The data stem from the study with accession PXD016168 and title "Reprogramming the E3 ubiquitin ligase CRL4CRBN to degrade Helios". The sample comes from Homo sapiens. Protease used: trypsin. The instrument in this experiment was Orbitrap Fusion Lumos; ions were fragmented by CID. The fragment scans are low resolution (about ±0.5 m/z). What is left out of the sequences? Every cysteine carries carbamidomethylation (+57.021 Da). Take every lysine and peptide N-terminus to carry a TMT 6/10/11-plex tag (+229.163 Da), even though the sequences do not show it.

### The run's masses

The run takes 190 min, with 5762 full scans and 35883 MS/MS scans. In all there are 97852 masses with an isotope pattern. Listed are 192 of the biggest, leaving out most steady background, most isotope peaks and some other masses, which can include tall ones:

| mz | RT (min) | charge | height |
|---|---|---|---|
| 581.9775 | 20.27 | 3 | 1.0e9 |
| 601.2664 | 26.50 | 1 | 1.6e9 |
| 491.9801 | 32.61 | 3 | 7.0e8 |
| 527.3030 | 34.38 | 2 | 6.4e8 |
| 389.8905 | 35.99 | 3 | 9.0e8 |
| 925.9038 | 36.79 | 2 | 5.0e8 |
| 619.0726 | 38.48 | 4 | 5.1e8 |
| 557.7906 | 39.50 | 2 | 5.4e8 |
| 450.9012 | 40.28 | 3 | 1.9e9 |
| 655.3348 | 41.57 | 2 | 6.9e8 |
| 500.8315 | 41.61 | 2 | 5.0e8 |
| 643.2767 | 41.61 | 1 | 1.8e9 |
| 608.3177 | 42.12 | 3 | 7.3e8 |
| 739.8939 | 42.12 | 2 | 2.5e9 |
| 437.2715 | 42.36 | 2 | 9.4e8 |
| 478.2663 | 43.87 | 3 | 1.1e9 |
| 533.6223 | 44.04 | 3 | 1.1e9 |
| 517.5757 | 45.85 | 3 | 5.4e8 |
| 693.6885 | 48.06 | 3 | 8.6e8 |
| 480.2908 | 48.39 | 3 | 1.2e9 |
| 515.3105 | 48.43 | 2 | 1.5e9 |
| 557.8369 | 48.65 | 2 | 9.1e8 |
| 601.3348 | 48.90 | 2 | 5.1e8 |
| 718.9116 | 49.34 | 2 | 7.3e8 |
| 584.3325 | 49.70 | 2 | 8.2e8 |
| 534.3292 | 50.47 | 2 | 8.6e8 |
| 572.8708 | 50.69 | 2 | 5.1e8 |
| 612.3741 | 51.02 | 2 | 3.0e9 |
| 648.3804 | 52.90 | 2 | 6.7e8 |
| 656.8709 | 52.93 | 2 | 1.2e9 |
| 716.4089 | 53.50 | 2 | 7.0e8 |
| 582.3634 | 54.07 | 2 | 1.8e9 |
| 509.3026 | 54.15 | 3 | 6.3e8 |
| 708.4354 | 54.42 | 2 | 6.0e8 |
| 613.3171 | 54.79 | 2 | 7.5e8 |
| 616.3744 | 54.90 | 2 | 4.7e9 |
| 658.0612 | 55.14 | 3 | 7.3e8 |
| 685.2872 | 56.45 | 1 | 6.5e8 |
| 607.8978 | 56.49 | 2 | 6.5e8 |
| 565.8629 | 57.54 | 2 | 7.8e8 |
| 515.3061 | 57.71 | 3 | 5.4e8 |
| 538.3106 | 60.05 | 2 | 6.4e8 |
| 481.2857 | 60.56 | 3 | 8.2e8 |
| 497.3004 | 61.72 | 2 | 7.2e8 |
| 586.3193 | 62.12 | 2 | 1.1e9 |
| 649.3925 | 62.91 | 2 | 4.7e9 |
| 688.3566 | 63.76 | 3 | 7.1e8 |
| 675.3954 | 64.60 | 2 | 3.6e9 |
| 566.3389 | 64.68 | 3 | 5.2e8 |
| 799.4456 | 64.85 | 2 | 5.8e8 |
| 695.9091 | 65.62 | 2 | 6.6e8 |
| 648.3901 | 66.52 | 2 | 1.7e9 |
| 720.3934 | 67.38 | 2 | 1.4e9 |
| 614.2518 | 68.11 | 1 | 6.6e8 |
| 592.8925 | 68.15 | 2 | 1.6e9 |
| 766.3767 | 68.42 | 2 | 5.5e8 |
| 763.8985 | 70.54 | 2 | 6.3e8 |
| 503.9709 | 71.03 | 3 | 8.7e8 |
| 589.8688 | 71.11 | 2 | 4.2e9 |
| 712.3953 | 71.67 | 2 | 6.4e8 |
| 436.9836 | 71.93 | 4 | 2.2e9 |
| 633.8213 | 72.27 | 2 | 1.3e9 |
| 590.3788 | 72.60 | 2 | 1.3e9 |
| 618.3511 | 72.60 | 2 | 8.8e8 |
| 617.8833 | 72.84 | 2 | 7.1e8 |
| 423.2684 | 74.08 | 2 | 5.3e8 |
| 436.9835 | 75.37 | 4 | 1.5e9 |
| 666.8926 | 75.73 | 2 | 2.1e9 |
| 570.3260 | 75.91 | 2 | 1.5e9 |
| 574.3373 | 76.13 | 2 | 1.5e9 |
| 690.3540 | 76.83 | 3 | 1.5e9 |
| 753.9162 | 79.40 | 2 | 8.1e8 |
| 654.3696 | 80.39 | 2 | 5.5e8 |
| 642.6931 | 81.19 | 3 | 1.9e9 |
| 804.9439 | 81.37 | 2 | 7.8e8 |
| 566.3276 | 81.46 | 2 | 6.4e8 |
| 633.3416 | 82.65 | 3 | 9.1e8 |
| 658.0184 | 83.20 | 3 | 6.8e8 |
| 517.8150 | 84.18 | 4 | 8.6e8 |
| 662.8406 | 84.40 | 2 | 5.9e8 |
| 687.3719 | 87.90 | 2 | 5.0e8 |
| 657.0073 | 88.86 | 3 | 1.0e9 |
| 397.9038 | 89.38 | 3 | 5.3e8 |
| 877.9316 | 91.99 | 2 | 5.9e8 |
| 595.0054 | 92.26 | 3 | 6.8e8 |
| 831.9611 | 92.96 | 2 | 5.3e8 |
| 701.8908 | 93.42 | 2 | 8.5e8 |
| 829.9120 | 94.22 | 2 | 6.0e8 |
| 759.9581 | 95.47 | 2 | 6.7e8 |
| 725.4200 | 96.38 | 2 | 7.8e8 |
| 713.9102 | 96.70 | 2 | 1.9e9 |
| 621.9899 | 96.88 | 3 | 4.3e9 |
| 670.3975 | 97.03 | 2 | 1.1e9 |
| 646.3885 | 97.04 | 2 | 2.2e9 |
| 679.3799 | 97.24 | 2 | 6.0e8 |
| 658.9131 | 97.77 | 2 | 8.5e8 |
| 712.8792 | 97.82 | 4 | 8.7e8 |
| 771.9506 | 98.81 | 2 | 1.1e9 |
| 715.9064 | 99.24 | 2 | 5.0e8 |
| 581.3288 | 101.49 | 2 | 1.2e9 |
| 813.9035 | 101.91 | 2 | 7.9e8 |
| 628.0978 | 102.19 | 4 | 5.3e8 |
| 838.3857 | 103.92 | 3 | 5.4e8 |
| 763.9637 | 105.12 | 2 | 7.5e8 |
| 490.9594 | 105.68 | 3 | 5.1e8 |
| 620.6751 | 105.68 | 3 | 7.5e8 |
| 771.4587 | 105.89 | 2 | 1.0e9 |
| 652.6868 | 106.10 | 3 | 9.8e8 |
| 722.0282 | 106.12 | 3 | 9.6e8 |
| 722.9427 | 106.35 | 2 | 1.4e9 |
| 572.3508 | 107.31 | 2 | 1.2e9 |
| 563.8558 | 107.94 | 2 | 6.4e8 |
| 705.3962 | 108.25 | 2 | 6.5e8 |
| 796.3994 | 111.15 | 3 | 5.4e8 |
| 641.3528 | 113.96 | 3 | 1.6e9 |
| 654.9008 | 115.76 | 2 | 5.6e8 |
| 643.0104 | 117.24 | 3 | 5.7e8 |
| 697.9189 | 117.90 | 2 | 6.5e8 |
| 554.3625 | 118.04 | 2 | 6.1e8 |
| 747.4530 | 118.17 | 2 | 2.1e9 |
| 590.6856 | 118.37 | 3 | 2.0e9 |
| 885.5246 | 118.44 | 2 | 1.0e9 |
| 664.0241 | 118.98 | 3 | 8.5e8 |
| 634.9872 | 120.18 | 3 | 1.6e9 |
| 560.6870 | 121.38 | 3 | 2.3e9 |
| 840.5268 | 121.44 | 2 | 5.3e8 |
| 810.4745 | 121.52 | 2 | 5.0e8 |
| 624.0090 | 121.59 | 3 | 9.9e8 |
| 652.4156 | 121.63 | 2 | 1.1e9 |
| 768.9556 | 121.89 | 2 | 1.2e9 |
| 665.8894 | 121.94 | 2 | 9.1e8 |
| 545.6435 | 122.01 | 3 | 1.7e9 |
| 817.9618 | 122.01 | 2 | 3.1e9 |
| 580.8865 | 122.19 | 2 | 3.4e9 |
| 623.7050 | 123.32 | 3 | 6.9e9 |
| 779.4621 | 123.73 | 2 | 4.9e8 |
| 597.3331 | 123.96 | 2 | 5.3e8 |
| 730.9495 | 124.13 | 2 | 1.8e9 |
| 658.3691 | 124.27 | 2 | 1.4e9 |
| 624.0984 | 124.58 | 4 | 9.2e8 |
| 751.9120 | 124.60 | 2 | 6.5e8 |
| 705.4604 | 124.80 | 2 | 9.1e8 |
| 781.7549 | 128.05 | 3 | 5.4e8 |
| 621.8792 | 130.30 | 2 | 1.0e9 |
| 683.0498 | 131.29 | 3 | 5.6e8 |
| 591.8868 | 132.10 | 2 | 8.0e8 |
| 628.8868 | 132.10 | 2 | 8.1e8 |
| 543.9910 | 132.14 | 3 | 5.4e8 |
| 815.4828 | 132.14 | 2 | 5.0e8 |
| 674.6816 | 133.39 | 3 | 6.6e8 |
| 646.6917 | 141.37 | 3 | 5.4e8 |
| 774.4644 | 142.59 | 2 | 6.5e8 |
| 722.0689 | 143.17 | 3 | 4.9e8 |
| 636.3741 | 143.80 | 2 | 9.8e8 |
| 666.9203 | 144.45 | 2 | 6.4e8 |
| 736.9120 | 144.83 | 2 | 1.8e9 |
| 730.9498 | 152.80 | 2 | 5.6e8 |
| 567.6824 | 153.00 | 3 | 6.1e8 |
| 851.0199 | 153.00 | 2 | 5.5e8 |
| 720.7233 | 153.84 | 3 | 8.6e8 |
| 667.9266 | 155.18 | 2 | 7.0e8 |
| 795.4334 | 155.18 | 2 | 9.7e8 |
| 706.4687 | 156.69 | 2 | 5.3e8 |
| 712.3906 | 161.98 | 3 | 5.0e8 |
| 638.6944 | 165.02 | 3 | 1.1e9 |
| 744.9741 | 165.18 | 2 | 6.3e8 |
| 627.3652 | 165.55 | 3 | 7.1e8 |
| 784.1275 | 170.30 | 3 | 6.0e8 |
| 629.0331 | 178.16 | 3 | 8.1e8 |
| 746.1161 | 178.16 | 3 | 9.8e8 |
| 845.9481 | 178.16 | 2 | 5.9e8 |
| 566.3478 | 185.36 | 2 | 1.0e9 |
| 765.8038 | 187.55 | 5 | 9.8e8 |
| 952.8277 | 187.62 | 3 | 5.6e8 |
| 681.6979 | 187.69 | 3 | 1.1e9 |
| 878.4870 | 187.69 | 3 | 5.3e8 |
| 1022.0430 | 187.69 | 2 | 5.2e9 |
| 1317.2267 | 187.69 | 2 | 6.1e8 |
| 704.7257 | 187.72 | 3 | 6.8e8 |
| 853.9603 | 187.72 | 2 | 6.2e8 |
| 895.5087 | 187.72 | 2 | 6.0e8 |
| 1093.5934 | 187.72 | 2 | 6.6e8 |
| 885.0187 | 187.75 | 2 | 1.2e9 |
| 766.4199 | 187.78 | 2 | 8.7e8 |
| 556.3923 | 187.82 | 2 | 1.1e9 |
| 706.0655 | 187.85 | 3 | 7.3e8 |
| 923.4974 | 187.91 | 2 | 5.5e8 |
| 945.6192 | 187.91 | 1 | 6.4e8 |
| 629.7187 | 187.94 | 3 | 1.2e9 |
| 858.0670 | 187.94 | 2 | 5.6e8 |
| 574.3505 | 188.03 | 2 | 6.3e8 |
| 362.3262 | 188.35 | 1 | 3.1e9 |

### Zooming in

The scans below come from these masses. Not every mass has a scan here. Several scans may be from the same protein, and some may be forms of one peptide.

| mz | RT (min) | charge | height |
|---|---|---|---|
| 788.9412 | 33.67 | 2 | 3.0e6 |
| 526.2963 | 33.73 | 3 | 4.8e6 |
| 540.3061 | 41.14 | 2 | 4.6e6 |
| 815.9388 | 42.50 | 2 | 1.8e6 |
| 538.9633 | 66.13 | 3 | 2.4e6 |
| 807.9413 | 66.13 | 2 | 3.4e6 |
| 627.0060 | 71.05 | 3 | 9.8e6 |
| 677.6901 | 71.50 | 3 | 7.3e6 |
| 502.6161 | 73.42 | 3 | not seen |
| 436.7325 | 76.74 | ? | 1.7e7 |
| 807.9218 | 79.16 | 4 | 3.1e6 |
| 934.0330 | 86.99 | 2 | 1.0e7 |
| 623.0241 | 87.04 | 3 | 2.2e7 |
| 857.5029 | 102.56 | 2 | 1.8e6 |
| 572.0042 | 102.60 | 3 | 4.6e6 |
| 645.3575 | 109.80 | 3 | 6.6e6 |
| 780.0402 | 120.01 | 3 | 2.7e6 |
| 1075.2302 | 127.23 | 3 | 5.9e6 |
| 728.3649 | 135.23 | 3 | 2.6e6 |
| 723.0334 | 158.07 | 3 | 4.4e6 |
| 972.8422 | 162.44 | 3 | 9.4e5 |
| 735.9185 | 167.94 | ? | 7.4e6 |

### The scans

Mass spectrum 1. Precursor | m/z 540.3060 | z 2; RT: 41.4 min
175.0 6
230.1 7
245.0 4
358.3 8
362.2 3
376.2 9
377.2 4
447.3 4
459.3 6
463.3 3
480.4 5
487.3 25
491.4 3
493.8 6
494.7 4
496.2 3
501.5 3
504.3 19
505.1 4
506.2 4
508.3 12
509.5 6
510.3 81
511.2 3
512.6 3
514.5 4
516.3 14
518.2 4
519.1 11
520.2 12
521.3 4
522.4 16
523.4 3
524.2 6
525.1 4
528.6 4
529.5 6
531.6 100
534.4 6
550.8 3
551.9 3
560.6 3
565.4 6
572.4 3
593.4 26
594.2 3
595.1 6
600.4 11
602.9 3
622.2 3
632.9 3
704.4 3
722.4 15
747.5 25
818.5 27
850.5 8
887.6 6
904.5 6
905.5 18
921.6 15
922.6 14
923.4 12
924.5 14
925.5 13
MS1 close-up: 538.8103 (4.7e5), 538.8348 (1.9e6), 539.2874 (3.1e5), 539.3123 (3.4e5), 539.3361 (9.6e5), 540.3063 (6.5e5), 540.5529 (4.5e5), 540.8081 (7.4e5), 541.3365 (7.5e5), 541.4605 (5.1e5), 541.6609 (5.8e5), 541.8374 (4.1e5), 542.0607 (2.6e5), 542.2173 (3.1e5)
Fragment annotation: prec-H2O++ at 531.6, b5+ at 818.5, y5+ at 593.4, b4+ at 747.5, b2+ at 487.3, b6+ at 905.5, y6+ at 722.4, b3+ at 600.4, b1+ at 358.3, b6-H2O+ at 887.6, a2+ at 459.3, y4+ at 480.4, y6-H2O+ at 704.4, y5+ iso1 at 594.2, a3+ at 572.4, y4-NH3+ at 463.3
Interpretation: QELFASR (99%)

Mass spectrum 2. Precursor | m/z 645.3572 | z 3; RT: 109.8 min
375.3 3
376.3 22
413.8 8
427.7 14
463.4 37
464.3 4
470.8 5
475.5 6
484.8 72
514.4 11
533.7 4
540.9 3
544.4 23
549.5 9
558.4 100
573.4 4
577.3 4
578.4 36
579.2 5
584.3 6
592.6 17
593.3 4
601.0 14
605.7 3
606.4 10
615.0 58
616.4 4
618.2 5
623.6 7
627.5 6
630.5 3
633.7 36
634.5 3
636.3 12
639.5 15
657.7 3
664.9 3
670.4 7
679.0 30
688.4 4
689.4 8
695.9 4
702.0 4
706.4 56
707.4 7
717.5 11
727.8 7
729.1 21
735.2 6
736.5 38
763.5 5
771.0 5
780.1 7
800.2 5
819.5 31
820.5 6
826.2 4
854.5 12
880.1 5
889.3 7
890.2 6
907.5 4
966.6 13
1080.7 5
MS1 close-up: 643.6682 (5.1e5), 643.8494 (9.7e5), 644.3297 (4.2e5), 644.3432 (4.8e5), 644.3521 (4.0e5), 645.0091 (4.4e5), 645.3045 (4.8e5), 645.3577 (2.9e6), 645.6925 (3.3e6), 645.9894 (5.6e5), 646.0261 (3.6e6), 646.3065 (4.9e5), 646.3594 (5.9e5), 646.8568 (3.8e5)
Fragment annotation: b8++ at 558.4, b7++ at 484.8, b9++ at 615.0, y4+ at 706.4, b11++ at 736.5, y2+ at 463.4, y3+ at 578.4, y5+ at 819.5, b10++ at 679.0, y1+ at 376.3, y11-H2O++ at 729.1, prec-H2O+++ at 639.5, b6++ at 427.7, y6+ at 966.6, b6+ at 854.5, b5+ at 717.5, b8-H2O++ at 549.5, y4+ iso1 at 707.4, y5+ iso1 at 820.5, y7+ at 1080.7, y3+ iso1 at 579.2, b3+ at 573.4, y2+ iso1 at 464.3, y7++ at 540.9
Interpretation: MVLSGHNFLQDSK (99%)

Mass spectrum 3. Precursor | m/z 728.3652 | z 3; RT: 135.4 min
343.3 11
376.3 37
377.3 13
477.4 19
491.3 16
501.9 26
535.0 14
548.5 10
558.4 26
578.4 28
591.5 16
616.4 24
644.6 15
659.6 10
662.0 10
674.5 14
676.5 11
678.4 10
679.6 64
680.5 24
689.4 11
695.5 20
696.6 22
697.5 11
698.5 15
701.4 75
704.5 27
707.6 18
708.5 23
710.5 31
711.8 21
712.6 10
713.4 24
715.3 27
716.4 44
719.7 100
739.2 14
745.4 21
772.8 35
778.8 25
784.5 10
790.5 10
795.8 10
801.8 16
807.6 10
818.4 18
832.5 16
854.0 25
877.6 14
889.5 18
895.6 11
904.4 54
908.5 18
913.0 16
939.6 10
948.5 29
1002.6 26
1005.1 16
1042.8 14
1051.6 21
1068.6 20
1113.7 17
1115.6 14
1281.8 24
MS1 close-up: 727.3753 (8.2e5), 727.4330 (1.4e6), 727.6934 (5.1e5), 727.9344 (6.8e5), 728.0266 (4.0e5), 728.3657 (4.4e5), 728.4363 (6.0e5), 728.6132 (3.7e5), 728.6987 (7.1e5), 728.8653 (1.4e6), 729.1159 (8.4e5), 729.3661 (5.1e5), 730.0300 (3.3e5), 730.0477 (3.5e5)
Fragment annotation: b10++ or b4+ at 719.7, b4-H2O+ at 701.4, b15++ at 948.5, b8++ at 558.4, b7+ at 1002.6, y6+ at 616.4, y7+ at 745.4, y9+ at 1068.6, b6+ at 889.5, y8+ at 908.5, b16++ at 1005.1, b5+ at 832.5, y10++ at 591.5, b14++ at 913.0, b2+ at 491.3, b13++ at 877.6, b8+ at 1115.6, y9++ at 535.0, y12++ at 676.5, b11++ at 784.5
Interpretation: M[Oxidation]NNNIGILCYEGEAALR (99%)

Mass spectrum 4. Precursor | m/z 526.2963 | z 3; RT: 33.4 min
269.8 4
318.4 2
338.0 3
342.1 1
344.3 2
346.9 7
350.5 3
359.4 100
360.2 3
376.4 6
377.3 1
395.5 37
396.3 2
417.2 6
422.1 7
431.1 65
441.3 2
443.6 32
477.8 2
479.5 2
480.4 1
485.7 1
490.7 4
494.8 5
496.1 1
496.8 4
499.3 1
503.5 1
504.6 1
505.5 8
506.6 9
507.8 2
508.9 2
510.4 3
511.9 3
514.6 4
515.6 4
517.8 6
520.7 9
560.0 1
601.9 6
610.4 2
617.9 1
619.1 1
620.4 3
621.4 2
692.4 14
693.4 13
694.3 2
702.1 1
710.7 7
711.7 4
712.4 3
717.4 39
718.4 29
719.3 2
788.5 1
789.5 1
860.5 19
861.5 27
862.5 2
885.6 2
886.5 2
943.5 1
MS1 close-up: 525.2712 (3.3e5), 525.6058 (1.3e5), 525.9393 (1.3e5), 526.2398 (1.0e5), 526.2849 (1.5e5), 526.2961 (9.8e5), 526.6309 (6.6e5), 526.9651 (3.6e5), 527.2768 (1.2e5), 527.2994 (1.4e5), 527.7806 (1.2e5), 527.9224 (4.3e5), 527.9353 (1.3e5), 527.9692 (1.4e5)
Fragment annotation: y4++ at 359.4, b8++ at 431.1, y4+ at 717.4, b7++ at 395.5, y6++ at 443.6, b8+ at 860.5, b6+ at 692.4, y2+ at 505.5, b6++ at 346.9, y1+ at 376.4, y3+ at 620.4, b9++ at 479.5, y6+ at 885.6, y1+ iso1 at 377.3
Interpretation: GGPPPGPAPDEK (99%)

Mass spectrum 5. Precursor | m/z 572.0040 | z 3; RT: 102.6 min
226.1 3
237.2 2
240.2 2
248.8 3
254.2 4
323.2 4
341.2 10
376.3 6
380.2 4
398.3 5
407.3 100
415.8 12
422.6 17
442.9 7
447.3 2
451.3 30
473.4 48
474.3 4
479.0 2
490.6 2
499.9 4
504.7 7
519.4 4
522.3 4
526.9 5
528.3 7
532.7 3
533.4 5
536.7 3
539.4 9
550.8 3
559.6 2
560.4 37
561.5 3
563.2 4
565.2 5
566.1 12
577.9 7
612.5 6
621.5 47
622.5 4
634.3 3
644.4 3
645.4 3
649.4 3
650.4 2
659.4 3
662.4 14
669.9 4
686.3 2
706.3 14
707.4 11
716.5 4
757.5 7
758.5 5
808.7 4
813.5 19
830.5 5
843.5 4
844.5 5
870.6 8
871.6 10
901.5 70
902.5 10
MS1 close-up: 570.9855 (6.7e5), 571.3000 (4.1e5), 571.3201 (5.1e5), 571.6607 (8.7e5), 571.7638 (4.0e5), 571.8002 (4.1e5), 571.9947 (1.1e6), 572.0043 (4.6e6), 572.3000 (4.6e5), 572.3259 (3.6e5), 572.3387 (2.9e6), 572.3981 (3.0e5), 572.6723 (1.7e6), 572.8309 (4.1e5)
Fragment annotation: y6++ at 407.3, b7+ at 901.5, y2+ at 473.4, b11++ at 621.5, y3+ at 560.4, b7++ at 451.3, y6+ at 813.5, b4+ at 662.4, prec-H2O+++ at 566.1, b6++ at 415.8, b7+ iso1 at 902.5, b9++ at 528.3, y1+ at 376.3, y9++ at 526.9, b6+ at 830.5, b12++ at 669.9, y5+ at 716.5, y2+ iso1 at 474.3, y3+ iso1 at 561.5, y4+ at 659.4
Interpretation: STLMPAAPGVSPK (99%)

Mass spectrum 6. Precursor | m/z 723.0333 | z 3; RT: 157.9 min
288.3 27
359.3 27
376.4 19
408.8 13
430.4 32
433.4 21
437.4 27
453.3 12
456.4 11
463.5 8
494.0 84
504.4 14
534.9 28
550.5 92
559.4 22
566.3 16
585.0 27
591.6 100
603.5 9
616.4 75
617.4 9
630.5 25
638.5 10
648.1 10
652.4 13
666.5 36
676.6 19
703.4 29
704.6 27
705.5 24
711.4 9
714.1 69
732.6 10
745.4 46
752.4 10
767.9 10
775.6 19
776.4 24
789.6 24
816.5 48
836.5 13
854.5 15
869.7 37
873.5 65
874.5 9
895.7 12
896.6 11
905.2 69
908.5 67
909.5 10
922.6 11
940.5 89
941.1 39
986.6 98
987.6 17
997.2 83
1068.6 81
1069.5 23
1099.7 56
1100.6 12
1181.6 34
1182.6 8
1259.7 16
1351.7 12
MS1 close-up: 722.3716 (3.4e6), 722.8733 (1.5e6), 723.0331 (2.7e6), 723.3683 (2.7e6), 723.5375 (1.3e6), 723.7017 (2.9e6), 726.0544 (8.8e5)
Against scan 3, the neutral mass is about 16.00 Da lighter. Recurring here: scan 3's y6+, y7+, y8+, y9+, y9++, y10++ and y12++. Shifted by that mass, divided by the ion's charge: scan 3's b5+ to 816.5, b6+ to 873.5, b7+ to 986.6, b8+ to 1099.7, b8++ to 550.5.
Fragment annotation: y10++ at 591.6, b7+ at 986.6, b8++ at 550.5, b15++ at 940.5, b7++ at 494.0, b16++ at 997.2, y9+ at 1068.6, y6+ at 616.4, b14++ at 905.2, y8+ at 908.5, b6+ at 873.5, b8+ at 1099.7, b5+ at 816.5, y7+ at 745.4, b13++ at 869.7, y10+ at 1181.6, y4+ at 430.4, b4+ at 703.4, y9++ at 534.9, b6++ at 437.4, y3+ at 359.3, y2+ at 288.3, b9++ at 630.5, b11++ at 776.4, y9+ iso1 at 1069.5, y5+ at 559.4, y12++ at 676.6, b7+ iso1 at 987.6, b9+ at 1259.7, y12+ at 1351.7, b8+ iso1 at 1100.6, y8+ iso1 at 909.5, y11++ at 648.1, b6+ iso1 at 874.5, y6+ iso1 at 617.4, y10+ iso1 at 1182.6
Interpretation: MNNNIGILCYEGEAALR (99%)

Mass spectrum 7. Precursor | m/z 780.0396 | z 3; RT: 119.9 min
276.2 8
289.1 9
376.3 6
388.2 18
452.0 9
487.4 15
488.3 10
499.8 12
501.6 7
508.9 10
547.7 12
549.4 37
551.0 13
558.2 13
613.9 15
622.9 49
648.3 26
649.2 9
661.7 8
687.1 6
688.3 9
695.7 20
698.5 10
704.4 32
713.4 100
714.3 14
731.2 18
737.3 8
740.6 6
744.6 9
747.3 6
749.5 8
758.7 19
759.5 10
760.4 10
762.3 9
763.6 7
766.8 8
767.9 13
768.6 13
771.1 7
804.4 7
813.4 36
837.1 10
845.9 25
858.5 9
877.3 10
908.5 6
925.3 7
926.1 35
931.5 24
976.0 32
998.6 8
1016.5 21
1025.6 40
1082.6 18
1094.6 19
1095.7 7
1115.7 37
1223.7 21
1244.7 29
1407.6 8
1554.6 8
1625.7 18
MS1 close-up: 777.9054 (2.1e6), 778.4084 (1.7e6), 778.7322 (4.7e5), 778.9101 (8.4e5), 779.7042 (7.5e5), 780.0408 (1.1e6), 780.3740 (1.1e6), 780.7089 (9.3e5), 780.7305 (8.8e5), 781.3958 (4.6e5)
Fragment annotation: y6+ at 713.4, b9++ at 622.9, b16++ at 1025.6, b8+ at 1115.7, b12++ at 813.4, b15++ at 976.0, b10++ at 704.4, b9+ at 1244.7, y8+ at 931.5, b7+ at 1016.5, y10+ at 1223.7, b10-H2O++ at 695.7, y9+ at 1094.6, y3+ at 388.2, b17++ at 1082.6, b12+ at 1625.7, y4+ at 487.4, b9-H2O++ at 613.9, y6+ iso1 at 714.3, y9++ at 547.7, b4+ at 698.5, b7++ at 508.9, b5+ at 858.5, y2+ at 289.1, b10+ at 1407.6, b3++ at 276.2, b7-H2O+ at 998.6, b11+ at 1554.6, y9+ iso1 at 1095.7, b12-H2O++ at 804.4
Interpretation: AYSFCGTVEYM[Oxidation]APEVVNR (99%)

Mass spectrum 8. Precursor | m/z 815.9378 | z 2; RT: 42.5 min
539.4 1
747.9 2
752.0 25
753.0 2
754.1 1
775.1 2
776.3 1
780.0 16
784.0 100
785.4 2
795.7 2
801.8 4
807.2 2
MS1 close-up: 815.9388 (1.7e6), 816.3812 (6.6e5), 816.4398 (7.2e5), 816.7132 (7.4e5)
Fragment annotation: none made
Interpretation: M[Oxidation]QQAGM[Oxidation]ALYK (60%)

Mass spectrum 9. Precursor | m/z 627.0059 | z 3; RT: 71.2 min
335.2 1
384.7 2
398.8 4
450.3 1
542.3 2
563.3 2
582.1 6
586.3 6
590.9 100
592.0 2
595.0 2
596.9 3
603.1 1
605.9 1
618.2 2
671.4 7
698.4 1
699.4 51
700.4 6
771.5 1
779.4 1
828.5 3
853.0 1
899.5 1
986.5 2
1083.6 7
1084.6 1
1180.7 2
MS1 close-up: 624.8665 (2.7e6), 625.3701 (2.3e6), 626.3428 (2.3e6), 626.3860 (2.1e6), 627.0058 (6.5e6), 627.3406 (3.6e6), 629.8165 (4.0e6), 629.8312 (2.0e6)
Fragment annotation: y11++ at 590.9, b5+ at 699.4, a5+ at 671.4, y10+ at 1083.6, b4+ at 586.3, b6++ at 398.8, y7+ at 828.5, y10++ at 542.3, y11+ at 1180.7, y9+ at 986.5, y4+ at 563.3, y8+ at 899.5, y6+ at 771.5, y10+ iso1 at 1084.6
Interpretation: DSPGIPPSAGAHQLFR (99%)

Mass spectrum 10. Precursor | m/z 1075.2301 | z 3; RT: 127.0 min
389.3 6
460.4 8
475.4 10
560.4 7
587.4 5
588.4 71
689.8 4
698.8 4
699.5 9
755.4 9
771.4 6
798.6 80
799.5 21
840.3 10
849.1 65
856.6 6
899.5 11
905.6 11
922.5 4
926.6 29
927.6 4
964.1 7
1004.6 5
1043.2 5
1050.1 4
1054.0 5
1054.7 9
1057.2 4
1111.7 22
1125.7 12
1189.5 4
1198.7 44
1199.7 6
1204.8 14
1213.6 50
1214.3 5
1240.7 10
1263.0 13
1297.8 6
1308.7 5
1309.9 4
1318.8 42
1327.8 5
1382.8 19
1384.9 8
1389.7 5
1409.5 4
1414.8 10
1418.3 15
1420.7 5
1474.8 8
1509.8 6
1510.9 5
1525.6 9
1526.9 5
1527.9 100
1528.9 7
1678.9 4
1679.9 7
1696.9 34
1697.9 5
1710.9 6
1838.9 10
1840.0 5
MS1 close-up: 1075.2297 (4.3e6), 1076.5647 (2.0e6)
Fragment annotation: b14+ at 1527.9, y7+ at 798.6, b4+ at 588.4, y16++ at 849.1, b23++ or y24++ at 1213.6, y11+ at 1198.7, y26++ at 1318.8, y16+ at 1696.9, y8+ at 926.6, y10+ at 1111.7, b26++ at 1382.8, b27++ at 1418.3, b23-H2O++ or y24-NH3++ at 1204.8, b10+ at 1125.7, y17++ at 905.6, y16-H2O++ at 840.3, b11+ at 1240.7, b13+ at 1414.8, b3+ at 475.4, b29++ at 1525.6, y9+ or b9+ at 1054.7, y13+ at 1384.9, y4+ at 460.4, b28++ at 1474.8, b14+ iso1 at 1528.9, b18++ at 964.1, y16-NH3+ at 1679.9, y12+ at 1297.8, y11+ iso1 at 1199.7, b14-H2O+ at 1509.8, y3+ at 389.3, b7+ at 856.6, y16+ iso1 at 1697.9, b12+ at 1327.8, b19-H2O++ at 1004.6, b27-H2O++ at 1409.5, y8+ iso1 at 927.6, b20++ at 1057.2, y20++ at 1050.1
Interpretation: STGIPNGPTADSSLPTNSVSGQQPQLALTR (99%)

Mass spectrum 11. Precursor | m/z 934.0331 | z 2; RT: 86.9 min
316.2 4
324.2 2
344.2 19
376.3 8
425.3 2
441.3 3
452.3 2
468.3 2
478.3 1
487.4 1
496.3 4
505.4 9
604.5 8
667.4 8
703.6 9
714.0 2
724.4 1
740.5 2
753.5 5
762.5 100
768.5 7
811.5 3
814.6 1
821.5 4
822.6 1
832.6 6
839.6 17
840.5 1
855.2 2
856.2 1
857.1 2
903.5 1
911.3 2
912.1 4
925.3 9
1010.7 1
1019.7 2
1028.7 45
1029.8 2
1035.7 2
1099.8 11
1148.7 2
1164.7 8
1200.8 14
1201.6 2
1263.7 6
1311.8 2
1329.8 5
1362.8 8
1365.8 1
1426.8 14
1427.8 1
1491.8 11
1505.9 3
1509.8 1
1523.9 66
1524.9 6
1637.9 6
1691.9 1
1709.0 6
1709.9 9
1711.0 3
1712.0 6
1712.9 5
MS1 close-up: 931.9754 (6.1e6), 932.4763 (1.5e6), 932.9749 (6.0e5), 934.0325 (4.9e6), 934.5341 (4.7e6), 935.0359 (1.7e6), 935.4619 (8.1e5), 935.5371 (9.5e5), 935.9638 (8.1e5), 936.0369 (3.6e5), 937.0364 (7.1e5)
Fragment annotation: y12++ at 762.5, y12+ at 1523.9, y7+ at 1028.7, b1+ at 344.2, b6+ at 839.6, y9+ at 1200.8, y11+ at 1426.8, y8+ at 1099.8, b12+ at 1491.8, y4+ at 703.6, y2+ at 505.4, prec-H2O++ at 925.3, y3+ at 604.5, b4+ at 667.4, y1+ at 376.3, b11+ at 1362.8, b9+ at 1164.7, b5+ at 768.5, b10+ at 1263.7, y12+ iso1 at 1524.9, y5+ at 832.6, y12-H2O++ at 753.5, y10+ at 1329.8, a1+ at 316.2, b6-H2O+ at 821.5, a6+ at 811.5, b2+ at 441.3, y12-H2O+ at 1505.9, y11++ at 714.0, a5+ at 740.5, y10-H2O+ at 1311.8, y7+ iso1 at 1029.8, b8+ at 1035.7, y9+ iso1 at 1201.6, y11+ iso1 at 1427.8, y7-H2O+ at 1010.7, b6+ iso1 at 840.5
Interpretation: NPPETAPVEVVEK (99%)

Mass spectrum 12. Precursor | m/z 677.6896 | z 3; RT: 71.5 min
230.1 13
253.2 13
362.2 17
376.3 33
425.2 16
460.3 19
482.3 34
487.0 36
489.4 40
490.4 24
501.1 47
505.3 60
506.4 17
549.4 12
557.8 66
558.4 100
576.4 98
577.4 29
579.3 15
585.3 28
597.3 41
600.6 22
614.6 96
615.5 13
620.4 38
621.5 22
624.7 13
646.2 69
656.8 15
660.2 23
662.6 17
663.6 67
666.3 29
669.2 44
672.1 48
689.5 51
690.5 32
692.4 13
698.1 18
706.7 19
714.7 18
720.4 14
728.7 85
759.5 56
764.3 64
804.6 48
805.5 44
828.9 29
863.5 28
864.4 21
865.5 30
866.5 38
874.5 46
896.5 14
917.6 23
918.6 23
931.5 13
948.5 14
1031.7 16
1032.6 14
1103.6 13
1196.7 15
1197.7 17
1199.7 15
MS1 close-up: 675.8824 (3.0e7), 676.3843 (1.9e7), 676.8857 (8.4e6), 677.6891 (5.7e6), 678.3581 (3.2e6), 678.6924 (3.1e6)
Fragment annotation: y3+ at 576.4, b8++ at 614.6, b10++ at 728.7, b7++ at 557.8, y11++ or b11++ at 764.3, y2+ or b2+ at 505.3, y4+ at 689.5, y5+ at 804.6, b6++ at 501.1, b3+ at 620.4, y1+ at 376.3, y3+ iso1 at 577.4, b5+ at 863.5, y8++ at 585.3, y6+ at 917.6, y10++ at 706.7, y7+ at 1031.7, y2++ or b2++ at 253.2
Interpretation: QFDQDHNLDLAEK (99%)

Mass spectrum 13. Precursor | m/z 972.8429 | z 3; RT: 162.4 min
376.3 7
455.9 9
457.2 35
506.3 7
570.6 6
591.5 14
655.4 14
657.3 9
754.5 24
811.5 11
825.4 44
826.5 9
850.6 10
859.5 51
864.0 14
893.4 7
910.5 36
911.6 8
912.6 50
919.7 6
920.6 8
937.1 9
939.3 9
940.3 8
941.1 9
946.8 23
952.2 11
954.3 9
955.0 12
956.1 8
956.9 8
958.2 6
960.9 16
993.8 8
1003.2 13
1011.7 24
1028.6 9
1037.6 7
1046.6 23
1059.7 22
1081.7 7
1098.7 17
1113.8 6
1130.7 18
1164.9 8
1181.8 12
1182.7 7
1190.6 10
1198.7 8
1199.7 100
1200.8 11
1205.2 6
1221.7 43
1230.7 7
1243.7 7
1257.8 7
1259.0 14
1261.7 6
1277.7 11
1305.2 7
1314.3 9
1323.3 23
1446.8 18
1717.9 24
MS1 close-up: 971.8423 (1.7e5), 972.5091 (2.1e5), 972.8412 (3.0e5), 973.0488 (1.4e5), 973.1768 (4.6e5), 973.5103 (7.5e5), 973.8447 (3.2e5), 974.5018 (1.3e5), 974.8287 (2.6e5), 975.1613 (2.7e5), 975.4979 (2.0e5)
Fragment annotation: b10+ at 1199.7, y17++ at 859.5, y9+ at 912.6, y8+ at 825.4, b23-H2O++ at 1221.7, y4+ at 457.2, b8+ at 1011.7, b5+ at 754.5, y17+ at 1717.9, b25++ at 1323.3, b19++ at 1046.6, y10+ at 1059.7, b21++ at 1130.7, b9+ at 1098.7, b16++ at 864.0, b4+ at 655.4, b24++ at 1259.0, b18++ at 1003.2, b10-H2O+ at 1181.8, b6+ at 811.5, b10+ iso1 at 1200.8, y12+ at 1277.7, y11+ at 1190.6, y17-H2O++ at 850.6, b25-H2O++ at 1314.3, y8+ iso1 at 826.5, b7++ at 455.9, y6+ at 657.3, b17-H2O++ at 920.6, b19-H2O++ at 1037.6, b23++ at 1230.7, b9-NH3+ at 1081.7, y5+ at 570.6
Interpretation: QSPLVGVTSTPGTGQSMFSPASIGQPR (99%)

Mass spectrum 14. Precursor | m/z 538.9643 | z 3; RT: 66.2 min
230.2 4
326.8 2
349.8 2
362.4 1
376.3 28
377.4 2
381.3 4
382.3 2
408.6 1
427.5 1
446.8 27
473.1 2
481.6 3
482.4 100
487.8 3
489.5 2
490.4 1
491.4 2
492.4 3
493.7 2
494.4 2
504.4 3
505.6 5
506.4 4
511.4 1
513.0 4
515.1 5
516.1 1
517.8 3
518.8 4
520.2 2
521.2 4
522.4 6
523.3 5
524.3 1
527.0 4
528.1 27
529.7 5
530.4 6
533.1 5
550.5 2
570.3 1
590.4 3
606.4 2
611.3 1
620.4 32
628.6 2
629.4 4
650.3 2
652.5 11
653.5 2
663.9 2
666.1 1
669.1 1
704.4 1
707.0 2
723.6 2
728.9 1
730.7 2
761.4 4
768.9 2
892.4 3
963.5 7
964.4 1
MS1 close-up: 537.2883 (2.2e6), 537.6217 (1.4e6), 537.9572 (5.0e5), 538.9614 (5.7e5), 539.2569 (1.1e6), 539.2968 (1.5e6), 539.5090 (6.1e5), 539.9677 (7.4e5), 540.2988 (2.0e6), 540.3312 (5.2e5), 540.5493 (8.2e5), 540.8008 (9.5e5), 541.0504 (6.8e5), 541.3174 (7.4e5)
Fragment annotation: b7++ at 482.4, y1+ at 376.3, b6++ at 446.8, y3+ at 652.5, b7+ at 963.5, y2-NH3+ at 522.4, b5++ at 381.3, b5+ at 761.4, b6+ at 892.4, y3++ at 326.8, y1+ iso1 at 377.4, y3+ iso1 at 653.5, b7+ iso1 at 964.4
Interpretation: M[Oxidation]QQAGMALYK (99%)

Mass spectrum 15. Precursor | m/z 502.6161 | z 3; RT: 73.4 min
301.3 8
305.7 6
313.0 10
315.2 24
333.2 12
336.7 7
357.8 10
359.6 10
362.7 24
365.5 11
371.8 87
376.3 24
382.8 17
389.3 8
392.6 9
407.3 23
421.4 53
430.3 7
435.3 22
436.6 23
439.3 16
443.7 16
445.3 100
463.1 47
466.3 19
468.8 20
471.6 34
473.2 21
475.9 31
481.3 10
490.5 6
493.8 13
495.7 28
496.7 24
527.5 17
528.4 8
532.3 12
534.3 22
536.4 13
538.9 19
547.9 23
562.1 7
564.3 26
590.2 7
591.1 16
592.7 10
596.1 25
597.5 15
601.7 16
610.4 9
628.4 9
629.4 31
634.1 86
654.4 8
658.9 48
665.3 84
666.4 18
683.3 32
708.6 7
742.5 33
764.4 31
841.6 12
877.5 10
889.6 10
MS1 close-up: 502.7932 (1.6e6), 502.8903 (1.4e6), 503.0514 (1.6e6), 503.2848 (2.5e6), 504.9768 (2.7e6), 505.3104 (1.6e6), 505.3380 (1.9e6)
Fragment annotation: b4++ at 371.8, y5+ at 665.3, b5++ at 421.4, b6++ at 471.6, b4+ at 742.5, y6+ at 764.4, b3+ at 629.4, y4+ at 564.3, b3++ at 315.2, y3+ at 435.3, b2+ at 466.3, b7-H2O++ at 527.5, y6++ at 382.8, y7++ at 439.3, b7++ at 536.4, y5++ at 333.2, b5+ at 841.6, y7+ at 877.5, y7-H2O++ at 430.3
Interpretation: HVYLVTELM[Oxidation]R (99%)

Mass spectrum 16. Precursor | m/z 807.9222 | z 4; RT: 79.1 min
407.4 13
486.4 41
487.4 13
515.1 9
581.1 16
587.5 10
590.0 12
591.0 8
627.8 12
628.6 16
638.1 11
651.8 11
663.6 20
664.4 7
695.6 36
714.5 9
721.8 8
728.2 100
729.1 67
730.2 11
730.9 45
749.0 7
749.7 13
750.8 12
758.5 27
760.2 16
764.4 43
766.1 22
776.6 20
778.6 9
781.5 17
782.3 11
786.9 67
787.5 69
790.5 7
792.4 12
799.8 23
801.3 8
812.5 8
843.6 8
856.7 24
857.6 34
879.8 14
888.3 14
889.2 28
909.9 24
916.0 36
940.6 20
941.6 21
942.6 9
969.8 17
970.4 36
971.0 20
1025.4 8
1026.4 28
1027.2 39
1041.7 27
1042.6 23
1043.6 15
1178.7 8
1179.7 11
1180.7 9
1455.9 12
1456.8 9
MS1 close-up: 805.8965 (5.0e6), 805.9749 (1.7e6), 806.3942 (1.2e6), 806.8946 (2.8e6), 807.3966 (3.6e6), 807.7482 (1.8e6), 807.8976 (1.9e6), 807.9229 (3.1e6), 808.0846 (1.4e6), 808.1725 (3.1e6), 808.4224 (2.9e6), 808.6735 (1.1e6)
Fragment annotation: b10++ at 728.2, y4+ at 486.4, b15++ at 1026.4, y9+ at 1041.7, b12++ at 856.7, y8+ at 940.6, b9++ at 663.6, b11++ or y21-H2O+++ at 776.6, b14++ at 969.8, y15++ at 888.3, y4+ iso1 at 487.4, b3++ at 407.4, y10++ at 590.0, b8++ at 627.8, b1+ at 587.5, y6+ at 714.5, b6++ at 515.1, y10+ at 1178.7
Interpretation: KPEASGPEAEPCPELHTEPVEPLTR (99%)

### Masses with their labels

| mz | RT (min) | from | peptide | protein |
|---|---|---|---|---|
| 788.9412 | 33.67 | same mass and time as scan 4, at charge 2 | GGPPPGPAPDEK | LENG1 |
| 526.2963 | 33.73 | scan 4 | GGPPPGPAPDEK | LENG1 |
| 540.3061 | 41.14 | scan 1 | QELFASR | SPEN |
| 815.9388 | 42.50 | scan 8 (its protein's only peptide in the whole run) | M[Oxidation]QQAGM[Oxidation]ALYK (uncertain) | NAA25, if the peptide is right (rests on one peptide) |
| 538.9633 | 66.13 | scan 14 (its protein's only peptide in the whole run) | M[Oxidation]QQAGMALYK | NAA25 (rests on one peptide) |
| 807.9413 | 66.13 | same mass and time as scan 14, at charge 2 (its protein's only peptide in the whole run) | M[Oxidation]QQAGMALYK | NAA25 (rests on one peptide) |
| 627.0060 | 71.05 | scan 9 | DSPGIPPSAGAHQLFR | RPS6KA1 |
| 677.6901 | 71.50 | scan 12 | QFDQDHNLDLAEK | ARHGAP35 |
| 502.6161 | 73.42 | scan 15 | HVYLVTELM[Oxidation]R | RPS6KA1 |
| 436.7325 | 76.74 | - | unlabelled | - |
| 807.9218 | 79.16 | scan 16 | KPEASGPEAEPCPELHTEPVEPLTR | WDR91 |
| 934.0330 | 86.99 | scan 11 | NPPETAPVEVVEK | SPEN |
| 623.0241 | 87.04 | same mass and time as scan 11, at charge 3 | NPPETAPVEVVEK | SPEN |
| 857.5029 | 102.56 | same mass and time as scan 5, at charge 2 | STLMPAAPGVSPK | NFATC1 |
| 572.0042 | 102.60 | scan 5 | STLMPAAPGVSPK | NFATC1 |
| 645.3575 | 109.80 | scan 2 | MVLSGHNFLQDSK | NFATC1 |
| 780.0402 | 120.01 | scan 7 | AYSFCGTVEYM[Oxidation]APEVVNR | RPS6KA1 (or a close relative) |
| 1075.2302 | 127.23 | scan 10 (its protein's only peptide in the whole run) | STGIPNGPTADSSLPTNSVSGQQPQLALTR | KDM6A (rests on one peptide) |
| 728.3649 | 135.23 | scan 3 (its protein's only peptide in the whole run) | M[Oxidation]NNNIGILCYEGEAALR | VGLL4 (rests on one peptide) |
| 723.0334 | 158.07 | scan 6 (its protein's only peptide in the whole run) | MNNNIGILCYEGEAALR | VGLL4 (rests on one peptide) |
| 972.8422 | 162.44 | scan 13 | QSPLVGVTSTPGTGQSMFSPASIGQPR | NUP35 |
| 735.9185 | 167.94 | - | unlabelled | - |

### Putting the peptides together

- Scans 1 and 11: 2 peptides of Msx2-interacting protein (SPEN, Q96T58). These scans cover residues 1523-1529 and 2053-2065 of its 3664 residues.
- Scans 2 and 5: 2 peptides of Nuclear factor of activated T-cells, cytoplasmic 1 (NFATC1, O95644). These scans cover residues 614-626 and 755-767 of its 943 residues.
- Scans 7, 9 and 15: 3 peptides of Ribosomal protein S6 kinase alpha-1 (RPS6KA1, Q15418). These scans cover residues 219-236, 362-377 and 484-493 of its 735 residues. 1 of the peptides could also come from a close relative.